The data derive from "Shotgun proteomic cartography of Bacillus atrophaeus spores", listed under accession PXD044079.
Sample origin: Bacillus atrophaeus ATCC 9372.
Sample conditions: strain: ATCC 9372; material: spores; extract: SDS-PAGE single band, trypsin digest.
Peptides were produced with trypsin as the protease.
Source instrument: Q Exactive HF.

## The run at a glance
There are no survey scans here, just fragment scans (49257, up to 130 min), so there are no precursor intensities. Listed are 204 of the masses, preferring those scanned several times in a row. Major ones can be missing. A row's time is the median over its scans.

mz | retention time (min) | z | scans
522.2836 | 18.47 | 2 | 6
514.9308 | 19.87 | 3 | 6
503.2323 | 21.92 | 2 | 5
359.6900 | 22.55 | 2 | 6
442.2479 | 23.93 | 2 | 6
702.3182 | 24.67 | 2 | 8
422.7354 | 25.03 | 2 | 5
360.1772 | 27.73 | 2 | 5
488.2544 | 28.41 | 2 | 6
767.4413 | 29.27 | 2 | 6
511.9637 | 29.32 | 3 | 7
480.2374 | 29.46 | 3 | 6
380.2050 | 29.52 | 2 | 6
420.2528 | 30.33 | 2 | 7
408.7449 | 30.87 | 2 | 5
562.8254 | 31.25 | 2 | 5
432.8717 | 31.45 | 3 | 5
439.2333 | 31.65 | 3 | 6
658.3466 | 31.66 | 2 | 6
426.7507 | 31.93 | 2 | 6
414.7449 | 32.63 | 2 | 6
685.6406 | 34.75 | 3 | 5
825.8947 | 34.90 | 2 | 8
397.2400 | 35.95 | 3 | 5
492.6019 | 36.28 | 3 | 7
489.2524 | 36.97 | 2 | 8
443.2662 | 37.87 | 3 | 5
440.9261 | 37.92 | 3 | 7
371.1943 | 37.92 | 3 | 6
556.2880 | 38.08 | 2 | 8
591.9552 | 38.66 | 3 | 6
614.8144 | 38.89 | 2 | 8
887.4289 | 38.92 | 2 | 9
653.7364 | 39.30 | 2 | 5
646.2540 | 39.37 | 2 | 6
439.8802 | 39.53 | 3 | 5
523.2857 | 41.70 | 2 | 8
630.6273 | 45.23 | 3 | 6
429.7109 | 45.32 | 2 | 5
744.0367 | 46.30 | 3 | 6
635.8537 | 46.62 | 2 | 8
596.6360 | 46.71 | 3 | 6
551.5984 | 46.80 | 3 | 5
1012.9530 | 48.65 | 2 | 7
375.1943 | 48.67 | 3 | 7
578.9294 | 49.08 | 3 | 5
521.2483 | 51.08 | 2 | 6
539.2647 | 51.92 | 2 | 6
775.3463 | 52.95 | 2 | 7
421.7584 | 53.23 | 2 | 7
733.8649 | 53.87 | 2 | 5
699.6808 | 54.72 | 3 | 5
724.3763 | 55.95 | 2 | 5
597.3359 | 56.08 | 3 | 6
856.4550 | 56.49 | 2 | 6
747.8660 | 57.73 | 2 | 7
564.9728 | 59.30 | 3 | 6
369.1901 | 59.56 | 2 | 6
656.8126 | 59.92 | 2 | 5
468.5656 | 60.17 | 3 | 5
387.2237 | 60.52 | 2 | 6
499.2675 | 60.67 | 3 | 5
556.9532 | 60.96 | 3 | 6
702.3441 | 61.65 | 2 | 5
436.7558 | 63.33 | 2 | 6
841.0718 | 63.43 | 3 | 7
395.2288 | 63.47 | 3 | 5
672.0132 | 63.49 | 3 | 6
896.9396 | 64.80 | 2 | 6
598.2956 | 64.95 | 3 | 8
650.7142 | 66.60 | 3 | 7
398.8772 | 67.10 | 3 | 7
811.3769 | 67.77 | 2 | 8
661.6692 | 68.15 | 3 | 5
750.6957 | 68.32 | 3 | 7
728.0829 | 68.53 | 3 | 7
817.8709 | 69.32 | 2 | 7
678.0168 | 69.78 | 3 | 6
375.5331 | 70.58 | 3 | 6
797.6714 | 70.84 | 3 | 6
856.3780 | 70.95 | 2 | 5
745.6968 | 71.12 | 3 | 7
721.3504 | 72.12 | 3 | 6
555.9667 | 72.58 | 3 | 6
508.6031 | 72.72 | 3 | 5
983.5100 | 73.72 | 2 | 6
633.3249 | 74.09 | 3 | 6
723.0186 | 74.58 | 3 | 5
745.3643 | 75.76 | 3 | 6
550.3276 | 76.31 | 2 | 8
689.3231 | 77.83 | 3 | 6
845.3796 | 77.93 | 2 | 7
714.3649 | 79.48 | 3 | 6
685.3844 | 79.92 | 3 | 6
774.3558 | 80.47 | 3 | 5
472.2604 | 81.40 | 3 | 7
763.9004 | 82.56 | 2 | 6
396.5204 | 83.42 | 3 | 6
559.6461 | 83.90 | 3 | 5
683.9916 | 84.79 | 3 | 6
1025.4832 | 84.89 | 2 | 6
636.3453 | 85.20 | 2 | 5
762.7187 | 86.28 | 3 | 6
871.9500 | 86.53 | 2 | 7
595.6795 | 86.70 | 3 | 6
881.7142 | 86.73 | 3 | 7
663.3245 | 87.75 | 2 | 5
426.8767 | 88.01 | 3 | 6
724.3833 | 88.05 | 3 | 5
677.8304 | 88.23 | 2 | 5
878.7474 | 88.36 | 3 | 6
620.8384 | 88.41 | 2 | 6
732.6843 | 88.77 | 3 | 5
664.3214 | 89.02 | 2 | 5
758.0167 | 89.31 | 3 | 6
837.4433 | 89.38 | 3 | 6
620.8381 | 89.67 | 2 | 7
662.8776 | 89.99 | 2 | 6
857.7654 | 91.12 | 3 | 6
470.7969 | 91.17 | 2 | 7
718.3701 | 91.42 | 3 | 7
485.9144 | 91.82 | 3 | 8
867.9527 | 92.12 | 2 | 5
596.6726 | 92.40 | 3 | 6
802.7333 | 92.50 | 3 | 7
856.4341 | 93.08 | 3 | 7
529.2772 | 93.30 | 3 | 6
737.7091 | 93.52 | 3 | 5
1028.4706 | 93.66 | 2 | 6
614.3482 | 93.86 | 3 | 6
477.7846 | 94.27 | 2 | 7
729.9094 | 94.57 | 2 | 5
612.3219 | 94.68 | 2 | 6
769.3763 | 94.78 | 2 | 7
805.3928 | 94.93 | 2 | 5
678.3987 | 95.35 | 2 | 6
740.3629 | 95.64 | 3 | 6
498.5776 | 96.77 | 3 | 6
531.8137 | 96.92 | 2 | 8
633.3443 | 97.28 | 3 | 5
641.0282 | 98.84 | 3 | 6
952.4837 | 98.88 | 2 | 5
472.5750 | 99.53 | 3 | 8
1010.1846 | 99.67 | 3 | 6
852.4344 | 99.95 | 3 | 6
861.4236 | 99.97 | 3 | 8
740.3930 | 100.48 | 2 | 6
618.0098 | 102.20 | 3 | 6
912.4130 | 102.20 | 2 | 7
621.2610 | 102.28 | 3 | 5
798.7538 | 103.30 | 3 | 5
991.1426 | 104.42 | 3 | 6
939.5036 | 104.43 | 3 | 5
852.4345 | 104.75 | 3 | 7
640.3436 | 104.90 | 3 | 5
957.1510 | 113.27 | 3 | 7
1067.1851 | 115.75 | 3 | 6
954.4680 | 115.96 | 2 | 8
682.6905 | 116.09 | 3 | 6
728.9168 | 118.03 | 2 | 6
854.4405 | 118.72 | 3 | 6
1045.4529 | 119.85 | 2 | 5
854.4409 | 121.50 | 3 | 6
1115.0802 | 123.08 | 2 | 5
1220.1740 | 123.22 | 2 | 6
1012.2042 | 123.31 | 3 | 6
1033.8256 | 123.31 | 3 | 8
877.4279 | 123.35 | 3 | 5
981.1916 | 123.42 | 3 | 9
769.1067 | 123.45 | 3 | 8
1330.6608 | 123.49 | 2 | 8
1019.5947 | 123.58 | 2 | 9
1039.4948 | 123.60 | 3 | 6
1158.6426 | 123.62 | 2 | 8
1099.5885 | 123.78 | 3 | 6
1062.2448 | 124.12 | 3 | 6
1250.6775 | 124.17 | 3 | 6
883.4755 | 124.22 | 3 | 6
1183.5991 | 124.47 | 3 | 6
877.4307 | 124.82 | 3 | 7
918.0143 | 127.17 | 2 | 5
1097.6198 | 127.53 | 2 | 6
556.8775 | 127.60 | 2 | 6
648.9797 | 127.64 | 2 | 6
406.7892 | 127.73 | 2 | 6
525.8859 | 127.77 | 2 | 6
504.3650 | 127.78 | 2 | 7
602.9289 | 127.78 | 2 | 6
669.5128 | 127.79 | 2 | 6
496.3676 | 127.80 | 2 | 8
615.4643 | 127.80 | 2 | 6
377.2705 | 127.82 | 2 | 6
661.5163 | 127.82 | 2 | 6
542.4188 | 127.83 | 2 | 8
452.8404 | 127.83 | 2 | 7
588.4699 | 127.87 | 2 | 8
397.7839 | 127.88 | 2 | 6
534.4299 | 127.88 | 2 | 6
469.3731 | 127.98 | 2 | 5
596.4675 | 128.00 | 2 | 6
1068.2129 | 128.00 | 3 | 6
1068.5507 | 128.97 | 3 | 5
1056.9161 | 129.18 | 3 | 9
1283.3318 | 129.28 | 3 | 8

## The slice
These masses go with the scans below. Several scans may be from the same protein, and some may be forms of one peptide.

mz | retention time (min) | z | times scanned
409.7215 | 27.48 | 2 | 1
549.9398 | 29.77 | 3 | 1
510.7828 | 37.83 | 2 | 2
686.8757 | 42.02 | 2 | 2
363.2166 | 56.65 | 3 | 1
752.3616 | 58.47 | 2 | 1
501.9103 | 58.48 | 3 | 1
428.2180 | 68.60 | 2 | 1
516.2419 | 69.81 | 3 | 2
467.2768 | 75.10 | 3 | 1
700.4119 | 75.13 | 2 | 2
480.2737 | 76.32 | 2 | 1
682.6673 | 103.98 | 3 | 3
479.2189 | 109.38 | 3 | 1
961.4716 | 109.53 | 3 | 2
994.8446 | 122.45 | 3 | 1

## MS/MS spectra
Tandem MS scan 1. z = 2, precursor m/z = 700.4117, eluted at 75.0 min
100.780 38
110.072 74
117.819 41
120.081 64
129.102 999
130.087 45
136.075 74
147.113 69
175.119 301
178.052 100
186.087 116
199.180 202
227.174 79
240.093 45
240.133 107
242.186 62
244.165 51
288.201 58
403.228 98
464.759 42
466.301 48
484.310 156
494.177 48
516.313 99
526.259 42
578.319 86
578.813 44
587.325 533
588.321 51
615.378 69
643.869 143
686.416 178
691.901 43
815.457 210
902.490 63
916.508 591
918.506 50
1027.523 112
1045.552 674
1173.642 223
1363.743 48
Peak assignments: 175.119 = y1 +R, 403.228 = y3 +LD, 516.313 = y4 +I, 615.378 = y5 +V, 686.416 = y6 +A, 815.457 = y7 +E, 916.508 = y8 +T, 1045.552 = y9 +E, 1173.642 = y10 +K, 587.325 = y10++, 643.869 = y11++ +L, 227.174 = b2 +LL, 484.310 = b4 +KE, 578.319 = y10-H2O++, 578.813 = y10-NH3++, 466.301 = b4-H2O, 199.180 = a2, 691.901 = p-NH3++, 242.186 = internal LK
Proposed sequence: LLKETEAVILDR - very high, 99%
From: Putative competence-damage inducible protein (cinA, A0ABM5LWH1)

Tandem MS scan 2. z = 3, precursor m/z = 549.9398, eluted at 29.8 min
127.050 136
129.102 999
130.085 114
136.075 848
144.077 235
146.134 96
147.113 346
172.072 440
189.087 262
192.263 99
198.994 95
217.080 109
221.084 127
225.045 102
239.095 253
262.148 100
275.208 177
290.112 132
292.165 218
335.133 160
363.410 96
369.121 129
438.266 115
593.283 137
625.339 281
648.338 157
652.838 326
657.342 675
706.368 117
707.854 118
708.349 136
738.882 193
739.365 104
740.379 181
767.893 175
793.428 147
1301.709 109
Peak assignments: 147.113 = y1 +K, 275.208 = y2 +K, 438.266 = y3 +Y, 657.342 = y11++, 738.882 = y12++ +Y, 172.072 = b2 +NG, 335.133 = b3 +Y, 129.102 = y1-H2O, 130.085 = y1-NH3, 625.339 = y11-CH4SO++, 648.338 = y11-H2O++, 144.077 = a2, 292.165 = internal YK, 136.075 = imm. Y
Proposed sequence: NGYGEKDM(+15.99)SVLYKK - high, 90%
From: 3-hydroxyisobutyrate dehydrogenase (BATR1942_02815, A0ABM5LUM6)

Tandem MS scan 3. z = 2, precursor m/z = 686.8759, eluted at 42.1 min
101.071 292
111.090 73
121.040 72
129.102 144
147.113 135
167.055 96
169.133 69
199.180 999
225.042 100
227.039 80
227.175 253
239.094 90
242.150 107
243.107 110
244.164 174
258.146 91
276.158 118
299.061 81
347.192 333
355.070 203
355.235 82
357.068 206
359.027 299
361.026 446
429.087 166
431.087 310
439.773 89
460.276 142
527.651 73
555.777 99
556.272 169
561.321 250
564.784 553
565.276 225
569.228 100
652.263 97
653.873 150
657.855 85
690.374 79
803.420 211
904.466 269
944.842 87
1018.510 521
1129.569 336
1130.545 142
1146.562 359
Peak assignments: 147.113 = y1 +K, 276.158 = y2 +E, 347.192 = y3 +A, 460.276 = y4 +L, 561.321 = y5 +T, 803.420 = y7 +NQ, 904.466 = y8 +T, 1018.510 = y9 +N, 1146.562 = y10 +Q, 227.175 = b2 +LI, 355.235 = b3 +Q, 129.102 = y1-H2O, 258.146 = y2-H2O, 1129.569 = y10-NH3, 564.784 = y10-H2O++, 565.276 = y10-NH3++, 199.180 = a2, 242.150 = internal IQ, 243.107 = internal QN, 101.071 = imm. Q
Proposed sequence: LIQNTNQTLAEK - very high, 99%
From: Tellurite resistance protein (BATR1942_18740, A0ABM5M3D6)

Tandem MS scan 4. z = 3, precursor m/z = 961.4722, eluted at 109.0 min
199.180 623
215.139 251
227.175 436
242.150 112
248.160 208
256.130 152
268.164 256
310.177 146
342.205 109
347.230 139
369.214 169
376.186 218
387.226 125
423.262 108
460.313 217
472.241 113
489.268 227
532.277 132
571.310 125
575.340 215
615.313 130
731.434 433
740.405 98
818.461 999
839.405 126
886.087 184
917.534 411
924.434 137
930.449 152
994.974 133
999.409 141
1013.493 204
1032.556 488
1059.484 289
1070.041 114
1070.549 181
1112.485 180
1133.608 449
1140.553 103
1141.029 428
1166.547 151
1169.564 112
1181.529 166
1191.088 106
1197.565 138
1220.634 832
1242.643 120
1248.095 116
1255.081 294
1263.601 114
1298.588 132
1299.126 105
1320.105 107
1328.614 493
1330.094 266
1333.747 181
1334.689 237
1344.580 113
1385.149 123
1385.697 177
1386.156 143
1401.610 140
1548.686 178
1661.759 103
Peak assignments: 310.177 = y2 +YK, 423.262 = y3 +L, 740.405 = y6 +MSV, 1169.564 = y10, 930.449 = y16++, 994.974 = y17++ +E, 1059.484 = y18++ +E, 1141.029 = y19++ +Y, 1197.565 = y20++ +L, 1255.081 = y21++ +D, 1328.614 = y22++ +F, 1385.149 = y23++ +L, 227.175 = b2 +IL, 489.268 = b4 +FD, 1320.105 = y22-NH3++, 199.180 = a2, 376.186 = internal LFD
Proposed sequence: ILFDLYEEAERNGYGEKDMSVLYK - very high, 99%
From: 3-hydroxyisobutyrate dehydrogenase (BATR1942_02815, A0ABM5LUM6)
Another precursor seems to contribute: LTATYTGDDKDYGFLSTDVSGVDLVTK, 3+, precursor 961.14. Ions: 215.139 = b2, 248.160 = y2, 347.230 = y3, 387.226 = b4, 460.313 = y4, 575.340 = y5, 731.434 = y7, 818.461 = y8, 917.534 = y9, 1032.556 = y10, 1133.608 = y11, 1181.529 = b11, 1220.634 = y12, 1401.610 = b13, 1548.686 = b14, 1661.759 = b15

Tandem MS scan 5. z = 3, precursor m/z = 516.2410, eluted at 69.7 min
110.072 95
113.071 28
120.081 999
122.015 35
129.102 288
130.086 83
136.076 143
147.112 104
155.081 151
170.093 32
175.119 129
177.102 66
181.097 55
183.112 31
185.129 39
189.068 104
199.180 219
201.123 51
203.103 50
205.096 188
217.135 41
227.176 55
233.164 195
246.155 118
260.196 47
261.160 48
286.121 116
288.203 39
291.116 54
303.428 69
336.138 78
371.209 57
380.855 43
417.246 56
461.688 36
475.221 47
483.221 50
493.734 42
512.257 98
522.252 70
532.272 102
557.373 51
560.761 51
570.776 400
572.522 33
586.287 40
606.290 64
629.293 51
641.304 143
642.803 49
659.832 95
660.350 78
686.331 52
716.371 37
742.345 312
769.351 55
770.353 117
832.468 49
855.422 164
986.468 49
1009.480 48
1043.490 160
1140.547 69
Peak assignments: 175.119 = y1 +R, 246.155 = y2 +A, 512.257 = y4 +HE, 641.304 = y5 +E, 742.345 = y6 +T, 855.422 = y7 +L, 986.468 = y8 +M, 493.734 = y8++, 1043.490 = y9 +G, 522.252 = y9++, 1140.547 = y10 +P, 570.776 = y10++, 606.290 = y11++ +A, 205.096 = b2 +FG, 336.138 = b3 +M, 177.102 = a2, 155.081 = internal PG, 189.068 = internal GM, 286.121 = internal PGM, 475.221 = internal MLTE, 629.293 = internal PGMLTE, 110.072 = imm. H, 120.081 = imm. F
Proposed sequence: FGMAPGMLTEHEAR - very high, 99%
From: Putative competence-damage inducible protein (cinA, A0ABM5LWH1)

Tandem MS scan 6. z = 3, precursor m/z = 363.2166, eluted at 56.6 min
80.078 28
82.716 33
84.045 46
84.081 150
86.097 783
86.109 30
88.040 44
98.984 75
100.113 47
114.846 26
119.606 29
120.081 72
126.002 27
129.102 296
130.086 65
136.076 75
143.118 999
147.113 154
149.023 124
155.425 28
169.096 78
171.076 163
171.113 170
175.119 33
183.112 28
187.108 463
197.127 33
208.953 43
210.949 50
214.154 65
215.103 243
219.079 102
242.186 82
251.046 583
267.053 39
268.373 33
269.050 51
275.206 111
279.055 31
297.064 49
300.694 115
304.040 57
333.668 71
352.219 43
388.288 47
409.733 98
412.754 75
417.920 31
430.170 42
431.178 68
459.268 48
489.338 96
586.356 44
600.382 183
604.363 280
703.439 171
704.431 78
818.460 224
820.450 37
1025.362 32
Peak assignments: 147.113 = y1 +K, 275.206 = y2 +K, 388.288 = y3 +L, 489.338 = y4 +T, 604.363 = y5 +D, 703.439 = y6 +V, 352.219 = y6++, 818.460 = y7 +D, 409.733 = y7++, 459.268 = y8++ +V, 171.113 = b2 +GL, 129.102 = y1-H2O, 130.086 = y1-NH3, 586.356 = y5-H2O, 143.118 = a2, 242.186 = a3, 187.108 = internal VD-CO, 215.103 = internal VD, 431.178 = internal DVDT, 84.081 = imm. K-NH3, 86.097 = imm. L/I, 88.040 = imm. D
Proposed sequence: GLVDVDTLKK - very high, 99%
From: Tellurite resistance protein (BATR1942_18740, A0ABM5M3D6)

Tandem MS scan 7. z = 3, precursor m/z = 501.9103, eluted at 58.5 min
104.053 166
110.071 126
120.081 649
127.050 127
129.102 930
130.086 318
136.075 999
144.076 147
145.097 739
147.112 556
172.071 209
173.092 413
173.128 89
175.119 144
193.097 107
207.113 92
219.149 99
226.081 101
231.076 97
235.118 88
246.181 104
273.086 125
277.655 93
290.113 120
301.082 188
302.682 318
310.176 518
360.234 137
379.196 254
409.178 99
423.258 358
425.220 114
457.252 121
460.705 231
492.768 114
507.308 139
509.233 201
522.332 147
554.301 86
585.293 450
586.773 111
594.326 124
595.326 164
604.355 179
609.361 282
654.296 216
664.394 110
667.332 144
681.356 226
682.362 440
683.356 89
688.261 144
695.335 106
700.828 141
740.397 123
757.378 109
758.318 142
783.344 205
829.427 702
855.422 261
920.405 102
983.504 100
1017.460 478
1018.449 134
Against scan 4, this peptide measures about 1378.69 Da lighter. Shared peaks include scan 4's y2, y3 and y6.
Peak assignments: 147.112 = y1 +K, 310.176 = y2 +Y, 423.258 = y3 +L, 522.332 = y4 +V, 609.361 = y5 +S, 740.397 = y6 +M, 855.422 = y7 +D, 983.504 = y8 +K, 585.293 = y10++ +GE, 695.335 = y12++ +GY, 172.071 = b2 +NG, 129.102 = y1-H2O, 130.086 = y1-NH3, 144.076 = a2, 104.053 = imm. M, 136.075 = imm. Y
Proposed sequence: NGYGEKDMSVLYK - very high, 99%
From: 3-hydroxyisobutyrate dehydrogenase (BATR1942_02815, A0ABM5LUM6)

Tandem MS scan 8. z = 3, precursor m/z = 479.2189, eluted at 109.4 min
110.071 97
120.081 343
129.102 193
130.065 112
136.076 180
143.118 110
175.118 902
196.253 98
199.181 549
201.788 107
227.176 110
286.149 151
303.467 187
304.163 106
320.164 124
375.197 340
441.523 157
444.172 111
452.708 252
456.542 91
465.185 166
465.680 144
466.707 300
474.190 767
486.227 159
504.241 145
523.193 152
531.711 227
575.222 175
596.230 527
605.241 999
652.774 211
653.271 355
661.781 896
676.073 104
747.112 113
Compared with scan 4, the neutral mass is about 1446.76 Da lighter. Recurring here: scan 4's b2. Shifted by that mass, divided by the ion's charge: scan 4's y20++ to 474.190 (y7++ here), y21++ to 531.711 (y8++ here), y22++ to 605.241 (y9++ here), y23++ to 661.781 (y10++ here).
Peak assignments: 175.118 = y1 +R, 304.163 = y2 +E, 375.197 = y3 +A, 504.241 = y4 +E, 474.190 = y7++ +LYE(+37.95), 531.711 = y8++ +D, 605.241 = y9++ +F, 661.781 = y10++ +L, 441.523 = y10+++, 227.176 = b2 +IL, 286.149 = y2-H2O, 486.227 = y4-H2O, 465.185 = y7-H2O++, 465.680 = y7-NH3++, 523.193 = y8-NH3++, 596.230 = y9-H2O++, 652.774 = y10-H2O++, 653.271 = y10-NH3++, 199.181 = a2, 120.081 = imm. F, 136.076 = imm. Y
Proposed sequence: ILFDLYEEAER + a calcium ion in place of two protons (+37.947 Da) (site open) - high, 90%
From: 3-hydroxyisobutyrate dehydrogenase (BATR1942_02815, A0ABM5LUM6)

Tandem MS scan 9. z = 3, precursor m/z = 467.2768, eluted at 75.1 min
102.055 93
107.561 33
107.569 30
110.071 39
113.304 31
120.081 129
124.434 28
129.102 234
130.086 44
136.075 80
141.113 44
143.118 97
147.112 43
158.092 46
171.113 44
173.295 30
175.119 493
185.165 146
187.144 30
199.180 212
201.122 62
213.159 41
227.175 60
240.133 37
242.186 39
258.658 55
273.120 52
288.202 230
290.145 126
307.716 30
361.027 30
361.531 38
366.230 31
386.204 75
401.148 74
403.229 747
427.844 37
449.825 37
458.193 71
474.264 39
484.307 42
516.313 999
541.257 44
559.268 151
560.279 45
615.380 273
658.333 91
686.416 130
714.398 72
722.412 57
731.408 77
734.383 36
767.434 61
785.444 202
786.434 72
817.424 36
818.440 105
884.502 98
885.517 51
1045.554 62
The same neutral mass as scan 1, in a different charge state and at about the same time. Recurring here: scan 1's b2, b4, y1, y3, y4, y5, y6 and y9.
Peak assignments: 175.119 = y1 +R, 290.145 = y2 +D, 403.229 = y3 +L, 516.313 = y4 +I, 258.658 = y4++, 615.380 = y5 +V, 686.416 = y6 +A, 1045.554 = y9 +ETE, 227.175 = b2 +LL, 484.307 = b4 +KE, 714.398 = b6 +TE, 785.444 = b7 +A, 884.502 = b8 +V, 158.092 = y1-NH3, 273.120 = y2-NH3, 386.204 = y3-NH3, 767.434 = b7-H2O, 199.180 = a2, 143.118 = internal AV-CO, 171.113 = internal AV, 185.165 = internal VI-CO, 213.159 = internal VI, 242.186 = internal LK, 102.055 = imm. E
Proposed sequence: LLKETEAVILDR - very high, 99%
From: Putative competence-damage inducible protein (cinA, A0ABM5LWH1)

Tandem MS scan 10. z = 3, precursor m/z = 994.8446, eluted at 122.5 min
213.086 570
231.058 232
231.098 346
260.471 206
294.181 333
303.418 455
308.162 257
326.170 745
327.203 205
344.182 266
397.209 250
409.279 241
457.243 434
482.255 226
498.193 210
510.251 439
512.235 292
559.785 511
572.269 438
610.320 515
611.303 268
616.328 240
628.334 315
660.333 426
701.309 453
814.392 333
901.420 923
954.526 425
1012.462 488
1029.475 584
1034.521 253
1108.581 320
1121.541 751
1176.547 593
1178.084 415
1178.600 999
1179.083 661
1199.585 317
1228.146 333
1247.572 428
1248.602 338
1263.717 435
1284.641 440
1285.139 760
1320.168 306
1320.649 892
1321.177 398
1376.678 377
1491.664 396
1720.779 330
Peak assignments: 294.181 = y2 +FK, 457.243 = y3 +Y, 572.269 = y4 +D, 701.309 = y5 +E, 814.392 = y6 +I, 901.420 = y7 +S, 1029.475 = y8 +Q, 1176.547 = y9 +F, 1247.572 = y10 +A, 1491.664 = y12 +DE, 1121.541 = y19++, 1178.084 = y20++ +L, 1284.641 = y22++ +NV, 1320.168 = y23++ +A, 1376.678 = y24++ +I, 231.098 = b2 +ET, 344.182 = b3 +I, 628.334 = b6 +ANV, 954.526 = b9 +LGR, 1263.717 = b12 +PLV, 1012.462 = y8-NH3, 213.086 = b2-H2O, 326.170 = b3-H2O, 397.209 = b4-H2O, 512.235 = b5-NH3, 610.320 = b6-H2O, 611.303 = b6-NH3, 231.058 = internal DD, 1285.139 = y22++ 13C
Proposed sequence: ETIANVLGRPLVLDDEAFQSIEDYFK - very high, 99%
From: Putative competence-damage inducible protein (cinA, A0ABM5LWH1)

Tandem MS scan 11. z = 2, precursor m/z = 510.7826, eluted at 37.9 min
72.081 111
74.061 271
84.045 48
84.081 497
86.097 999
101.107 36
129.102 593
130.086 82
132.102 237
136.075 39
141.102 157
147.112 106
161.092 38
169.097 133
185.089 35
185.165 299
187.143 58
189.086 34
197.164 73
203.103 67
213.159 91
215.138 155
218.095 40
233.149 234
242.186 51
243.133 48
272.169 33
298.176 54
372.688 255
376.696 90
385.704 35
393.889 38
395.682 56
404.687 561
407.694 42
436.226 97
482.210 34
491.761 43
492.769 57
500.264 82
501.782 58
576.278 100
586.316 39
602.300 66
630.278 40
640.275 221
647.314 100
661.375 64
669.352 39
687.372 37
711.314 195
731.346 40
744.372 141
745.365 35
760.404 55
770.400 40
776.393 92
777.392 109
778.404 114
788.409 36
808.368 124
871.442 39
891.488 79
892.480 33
Peak assignments: 132.102 = y1 +I, 233.149 = y2 +T, 242.186 = b2 +KI, 586.316 = b5 +SEQ, 687.372 = b6 +T, 788.409 = b7 +T, 215.138 = y2-H2O, 669.352 = b6-H2O, 770.400 = b7-H2O, 385.704 = b7-H2O++, 871.442 = b8-H2O, 436.226 = b8-H2O++, 101.107 = a1, 501.782 = p-H2O++, 74.061 = imm. T, 84.045 = imm. E-H2O, 84.081 = imm. K-NH3, 86.097 = imm. L/I
Proposed sequence: KISEQTTTI - very high, 99%
From: 3-hydroxyisobutyrate dehydrogenase (BATR1942_02815, A0ABM5LUM6)
Another precursor seems to contribute: LVPAGTGMM(+15.99)K, 2+, precursor 510.76. Ions: 147.112 = y1, 213.159 = b2, 482.210 = y4, 640.275 = y6, 711.314 = y7, 808.368 = y8

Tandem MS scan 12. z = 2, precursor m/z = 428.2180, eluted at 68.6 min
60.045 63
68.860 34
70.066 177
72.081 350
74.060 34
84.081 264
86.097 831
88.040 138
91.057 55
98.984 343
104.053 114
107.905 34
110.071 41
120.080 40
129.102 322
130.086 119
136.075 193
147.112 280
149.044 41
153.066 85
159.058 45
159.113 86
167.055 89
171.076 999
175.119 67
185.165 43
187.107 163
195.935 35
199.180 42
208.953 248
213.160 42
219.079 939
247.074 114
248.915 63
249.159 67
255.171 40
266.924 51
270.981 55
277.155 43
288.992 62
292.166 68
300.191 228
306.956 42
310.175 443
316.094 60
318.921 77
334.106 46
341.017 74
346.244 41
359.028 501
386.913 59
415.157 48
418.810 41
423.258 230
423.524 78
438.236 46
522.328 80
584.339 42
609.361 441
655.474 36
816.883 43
Compared with scan 7, this peptide measures about 648.29 Da lighter. The peaks in common include scan 7's y1, y2, y3, y4 and y5.
Peak assignments: 147.112 = y1 +K, 310.175 = y2 +Y, 423.258 = y3 +L, 522.328 = y4 +V, 609.361 = y5 +S, 247.074 = b2 +DM, 334.106 = b3 +S, 129.102 = y1-H2O, 130.086 = y1-NH3, 292.166 = y2-H2O, 316.094 = b3-H2O, 88.040 = a1, 219.079 = a2, 159.113 = internal SV-CO, 185.165 = internal VL-CO, 187.107 = internal SV, 213.160 = internal VL, 249.159 = internal LY-CO, 277.155 = internal LY, 300.191 = internal SVL, 60.045 = imm. S, 72.081 = imm. V, 84.081 = imm. K-NH3, 86.097 = imm. L/I, 104.053 = imm. M, 136.075 = imm. Y
Proposed sequence: DMSVLYK - very high, 99%
From: 3-hydroxyisobutyrate dehydrogenase (BATR1942_02815, A0ABM5LUM6)

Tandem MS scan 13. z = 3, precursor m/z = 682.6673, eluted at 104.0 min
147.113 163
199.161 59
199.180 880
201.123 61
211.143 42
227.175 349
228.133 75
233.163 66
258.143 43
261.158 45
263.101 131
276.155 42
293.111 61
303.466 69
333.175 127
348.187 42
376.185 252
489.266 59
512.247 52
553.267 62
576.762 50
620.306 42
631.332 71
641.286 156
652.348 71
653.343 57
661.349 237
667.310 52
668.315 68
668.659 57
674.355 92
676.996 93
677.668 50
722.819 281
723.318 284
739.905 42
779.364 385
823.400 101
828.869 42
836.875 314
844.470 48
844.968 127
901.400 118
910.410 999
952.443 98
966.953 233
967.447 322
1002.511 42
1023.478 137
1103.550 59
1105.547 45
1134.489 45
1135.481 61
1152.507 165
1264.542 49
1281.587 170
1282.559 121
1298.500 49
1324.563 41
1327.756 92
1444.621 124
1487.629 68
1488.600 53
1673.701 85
Relative to scan 4, the neutral mass is about 836.41 Da lighter. The peaks in common include scan 4's b2 and b4. Shifted by that mass, divided by the ion's charge: that scan's y16++ to 512.247 (y9++ here), y17++ to 576.762 (y10++ here), y18++ to 641.286 (y11++ here), y19++ to 722.819 (y12++ here), y20++ to 779.364 (y13++ here).
Peak assignments: 147.113 = y1 +K, 276.155 = y2 +E, 333.175 = y3 +G, 553.267 = y5 +GY, 667.310 = y6 +N, 823.400 = y7 +R, 952.443 = y8 +E, 1023.478 = y9 +A, 512.247 = y9++, 1152.507 = y10 +E, 576.762 = y10++, 1281.587 = y11 +E, 641.286 = y11++, 1444.621 = y12 +Y, 722.819 = y12++, 779.364 = y13++ +L, 836.875 = y14++ +D, 910.410 = y15++ +F, 966.953 = y16++ +L, 227.175 = b2 +IL, 489.266 = b4 +FD, 258.143 = y2-H2O, 1135.481 = y10-NH3, 1264.542 = y11-NH3, 901.400 = y15-H2O++, 199.180 = a2, 676.996 = p-NH3+++, 233.163 = internal LF-CO, 261.158 = internal LF, 263.101 = internal FD, 293.111 = internal YE, 376.185 = internal LFD, 723.318 = y12++ 13C, 967.447 = y16++ 13C
Proposed sequence: ILFDLYEEAERNGYGEK - very high, 99%
From: 3-hydroxyisobutyrate dehydrogenase (BATR1942_02815, A0ABM5LUM6)

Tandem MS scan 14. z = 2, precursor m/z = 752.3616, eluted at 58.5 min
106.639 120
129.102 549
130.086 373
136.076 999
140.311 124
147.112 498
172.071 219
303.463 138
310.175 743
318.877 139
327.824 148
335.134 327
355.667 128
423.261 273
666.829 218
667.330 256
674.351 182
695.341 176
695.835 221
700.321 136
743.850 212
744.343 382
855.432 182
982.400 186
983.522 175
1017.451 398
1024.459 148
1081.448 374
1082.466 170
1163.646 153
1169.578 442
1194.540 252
The same neutral mass as scan 7, in a different charge state and at about the same time. Shared peaks include that scan's b2, y1, y2, y3, y7, y8 and y12++.
Peak assignments: 147.112 = y1 +K, 310.175 = y2 +Y, 423.261 = y3 +L, 855.432 = y7, 983.522 = y8 +K, 1169.578 = y10 +GE, 666.829 = y11++ +Y, 695.341 = y12++ +G, 172.071 = b2 +NG, 335.134 = b3 +Y, 982.400 = b9, 1081.448 = b10 +V, 1194.540 = b11 +L, 129.102 = y1-H2O, 130.086 = y1-NH3, 743.850 = p-NH3++, 136.076 = imm. Y, 667.330 = y11++ 13C
Proposed sequence: NGYGEKDMSVLYK - very high, 99%
From: 3-hydroxyisobutyrate dehydrogenase (BATR1942_02815, A0ABM5LUM6)

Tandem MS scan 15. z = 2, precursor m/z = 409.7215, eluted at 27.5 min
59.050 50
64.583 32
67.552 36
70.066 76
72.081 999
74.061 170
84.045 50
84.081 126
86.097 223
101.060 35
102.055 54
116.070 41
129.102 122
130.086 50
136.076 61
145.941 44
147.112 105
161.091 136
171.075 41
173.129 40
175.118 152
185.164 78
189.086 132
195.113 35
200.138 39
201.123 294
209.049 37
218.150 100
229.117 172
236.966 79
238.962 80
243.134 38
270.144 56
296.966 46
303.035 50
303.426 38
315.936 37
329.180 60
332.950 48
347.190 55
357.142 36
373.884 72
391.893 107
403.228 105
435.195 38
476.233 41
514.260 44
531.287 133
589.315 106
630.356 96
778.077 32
Peak assignments: 175.118 = y1 +R, 403.228 = y3 +ID, 531.287 = y4 +Q, 630.356 = y5 +V, 189.086 = b2 +TS, 514.260 = y4-NH3, 171.075 = b2-H2O, 270.144 = b3-H2O, 74.061 = a1, 161.091 = a2, 201.123 = internal ID-CO, 229.117 = internal ID, 72.081 = imm. V, 84.045 = imm. Q-NH3, 86.097 = imm. L/I
Proposed sequence: TSVQIDR - high, 95%
From: Tellurite resistance protein (BATR1942_18740, A0ABM5M3D6)

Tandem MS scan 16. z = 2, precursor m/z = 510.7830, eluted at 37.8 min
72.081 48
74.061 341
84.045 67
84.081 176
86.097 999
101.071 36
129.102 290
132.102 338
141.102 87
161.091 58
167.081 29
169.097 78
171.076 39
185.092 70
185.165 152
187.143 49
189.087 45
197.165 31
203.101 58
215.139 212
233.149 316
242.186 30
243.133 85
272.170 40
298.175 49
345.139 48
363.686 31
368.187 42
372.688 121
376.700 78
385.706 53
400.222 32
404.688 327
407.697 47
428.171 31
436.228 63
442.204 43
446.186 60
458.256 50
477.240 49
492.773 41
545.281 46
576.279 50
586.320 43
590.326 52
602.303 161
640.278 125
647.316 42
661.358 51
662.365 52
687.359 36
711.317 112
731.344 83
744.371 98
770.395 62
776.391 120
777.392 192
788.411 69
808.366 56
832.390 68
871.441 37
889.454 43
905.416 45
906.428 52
Same precursor as scan 11 and at about the same time. The peaks in common include scan 11's b2, b5, b6, b7, y1 and y2.
Peak assignments: 132.102 = y1 +I, 233.149 = y2 +T, 242.186 = b2 +KI, 458.256 = b4 +SE, 586.320 = b5 +Q, 687.359 = b6 +T, 788.411 = b7 +T, 889.454 = b8 +T, 215.139 = y2-H2O, 770.395 = b7-H2O, 385.706 = b7-H2O++, 871.441 = b8-H2O, 436.228 = b8-H2O++, 345.139 = internal SEQ, 446.186 = internal SEQT, 74.061 = imm. T, 84.045 = imm. E-H2O, 84.081 = imm. K-NH3, 86.097 = imm. L/I, 101.071 = imm. Q
Proposed sequence: KISEQTTTI - very high, 99%
From: 3-hydroxyisobutyrate dehydrogenase (BATR1942_02815, A0ABM5LUM6)
Another precursor seems to contribute: IEDALNSTR, 2+, precursor 509.76. Ions: 243.133 = b2, 477.240 = y4, 590.326 = y5, 661.358 = y6, 776.391 = y7

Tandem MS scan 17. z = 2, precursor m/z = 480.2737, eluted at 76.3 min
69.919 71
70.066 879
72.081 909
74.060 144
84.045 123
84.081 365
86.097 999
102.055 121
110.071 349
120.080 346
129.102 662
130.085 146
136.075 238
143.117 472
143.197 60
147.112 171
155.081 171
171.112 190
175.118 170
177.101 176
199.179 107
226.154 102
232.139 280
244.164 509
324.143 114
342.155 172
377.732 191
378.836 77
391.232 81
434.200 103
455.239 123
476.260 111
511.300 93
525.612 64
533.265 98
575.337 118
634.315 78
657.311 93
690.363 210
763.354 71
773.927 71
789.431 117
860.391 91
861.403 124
Against scan 6, the neutral mass is about 128.10 Da lighter. The peaks in common include that scan's b2 and y1. Shifted by that mass: scan 6's y6 to 575.337 (y5 here), y7 to 690.363 (y6 here).
Peak assignments: 147.112 = y1 +K, 575.337 = y5, 690.363 = y6 +D, 789.431 = y7 +V, 171.112 = b2 +GL, 129.102 = y1-H2O, 130.085 = y1-NH3, 143.117 = a2, 72.081 = imm. V, 74.060 = imm. T, 84.081 = imm. K-NH3, 86.097 = imm. L/I
Proposed sequence: GLVDVDTLK - very high, 99%
From: Tellurite resistance protein (BATR1942_18740, A0ABM5M3D6)

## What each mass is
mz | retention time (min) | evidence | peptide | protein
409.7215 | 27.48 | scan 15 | TSVQIDR | Tellurite resistance protein (A0ABM5M3D6)
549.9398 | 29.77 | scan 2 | NGYGEKDM(+15.99)SVLYKK | 3-hydroxyisobutyrate dehydrogenase (A0ABM5LUM6)
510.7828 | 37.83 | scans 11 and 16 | KISEQTTTI | 3-hydroxyisobutyrate dehydrogenase (A0ABM5LUM6)
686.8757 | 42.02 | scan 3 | LIQNTNQTLAEK | Tellurite resistance protein (A0ABM5M3D6)
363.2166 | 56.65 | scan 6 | GLVDVDTLKK | Tellurite resistance protein (A0ABM5M3D6)
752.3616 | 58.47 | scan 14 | NGYGEKDMSVLYK | 3-hydroxyisobutyrate dehydrogenase (A0ABM5LUM6)
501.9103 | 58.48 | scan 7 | NGYGEKDMSVLYK | 3-hydroxyisobutyrate dehydrogenase (A0ABM5LUM6)
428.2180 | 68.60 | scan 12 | DMSVLYK | 3-hydroxyisobutyrate dehydrogenase (A0ABM5LUM6)
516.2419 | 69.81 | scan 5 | FGMAPGMLTEHEAR | cinA
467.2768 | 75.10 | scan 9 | LLKETEAVILDR | cinA
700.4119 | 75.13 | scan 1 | LLKETEAVILDR | cinA
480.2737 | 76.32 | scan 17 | GLVDVDTLK | Tellurite resistance protein (A0ABM5M3D6)
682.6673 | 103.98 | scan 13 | ILFDLYEEAERNGYGEK | 3-hydroxyisobutyrate dehydrogenase (A0ABM5LUM6)
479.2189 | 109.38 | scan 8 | ILFDLYEEAER plus a calcium ion in place of two protons (+37.947 Da), site not determined | 3-hydroxyisobutyrate dehydrogenase (A0ABM5LUM6)
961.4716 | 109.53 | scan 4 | ILFDLYEEAERNGYGEKDMSVLYK | 3-hydroxyisobutyrate dehydrogenase (A0ABM5LUM6)
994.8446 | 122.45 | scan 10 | ETIANVLGRPLVLDDEAFQSIEDYFK | cinA

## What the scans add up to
- Scans 1, 5, 9 and 10: 3 peptides of Putative competence-damage inducible protein (cinA, A0ABM5LWH1). These scans cover residues 83-108, 135-148 and 239-250 of its 416 residues.
- Scans 2, 4, 7, 8, 11, 12, 13, 14 and 16: 7 peptides of 3-hydroxyisobutyrate dehydrogenase (BATR1942_02815, A0ABM5LUM6). These scans cover residues 262-294 of its 294 residues.
- Scans 3, 6, 15 and 17: 4 peptides of Tellurite resistance protein (BATR1942_18740, A0ABM5M3D6). These scans cover residues 149-155, 260-271 and 335-344 of its 399 residues.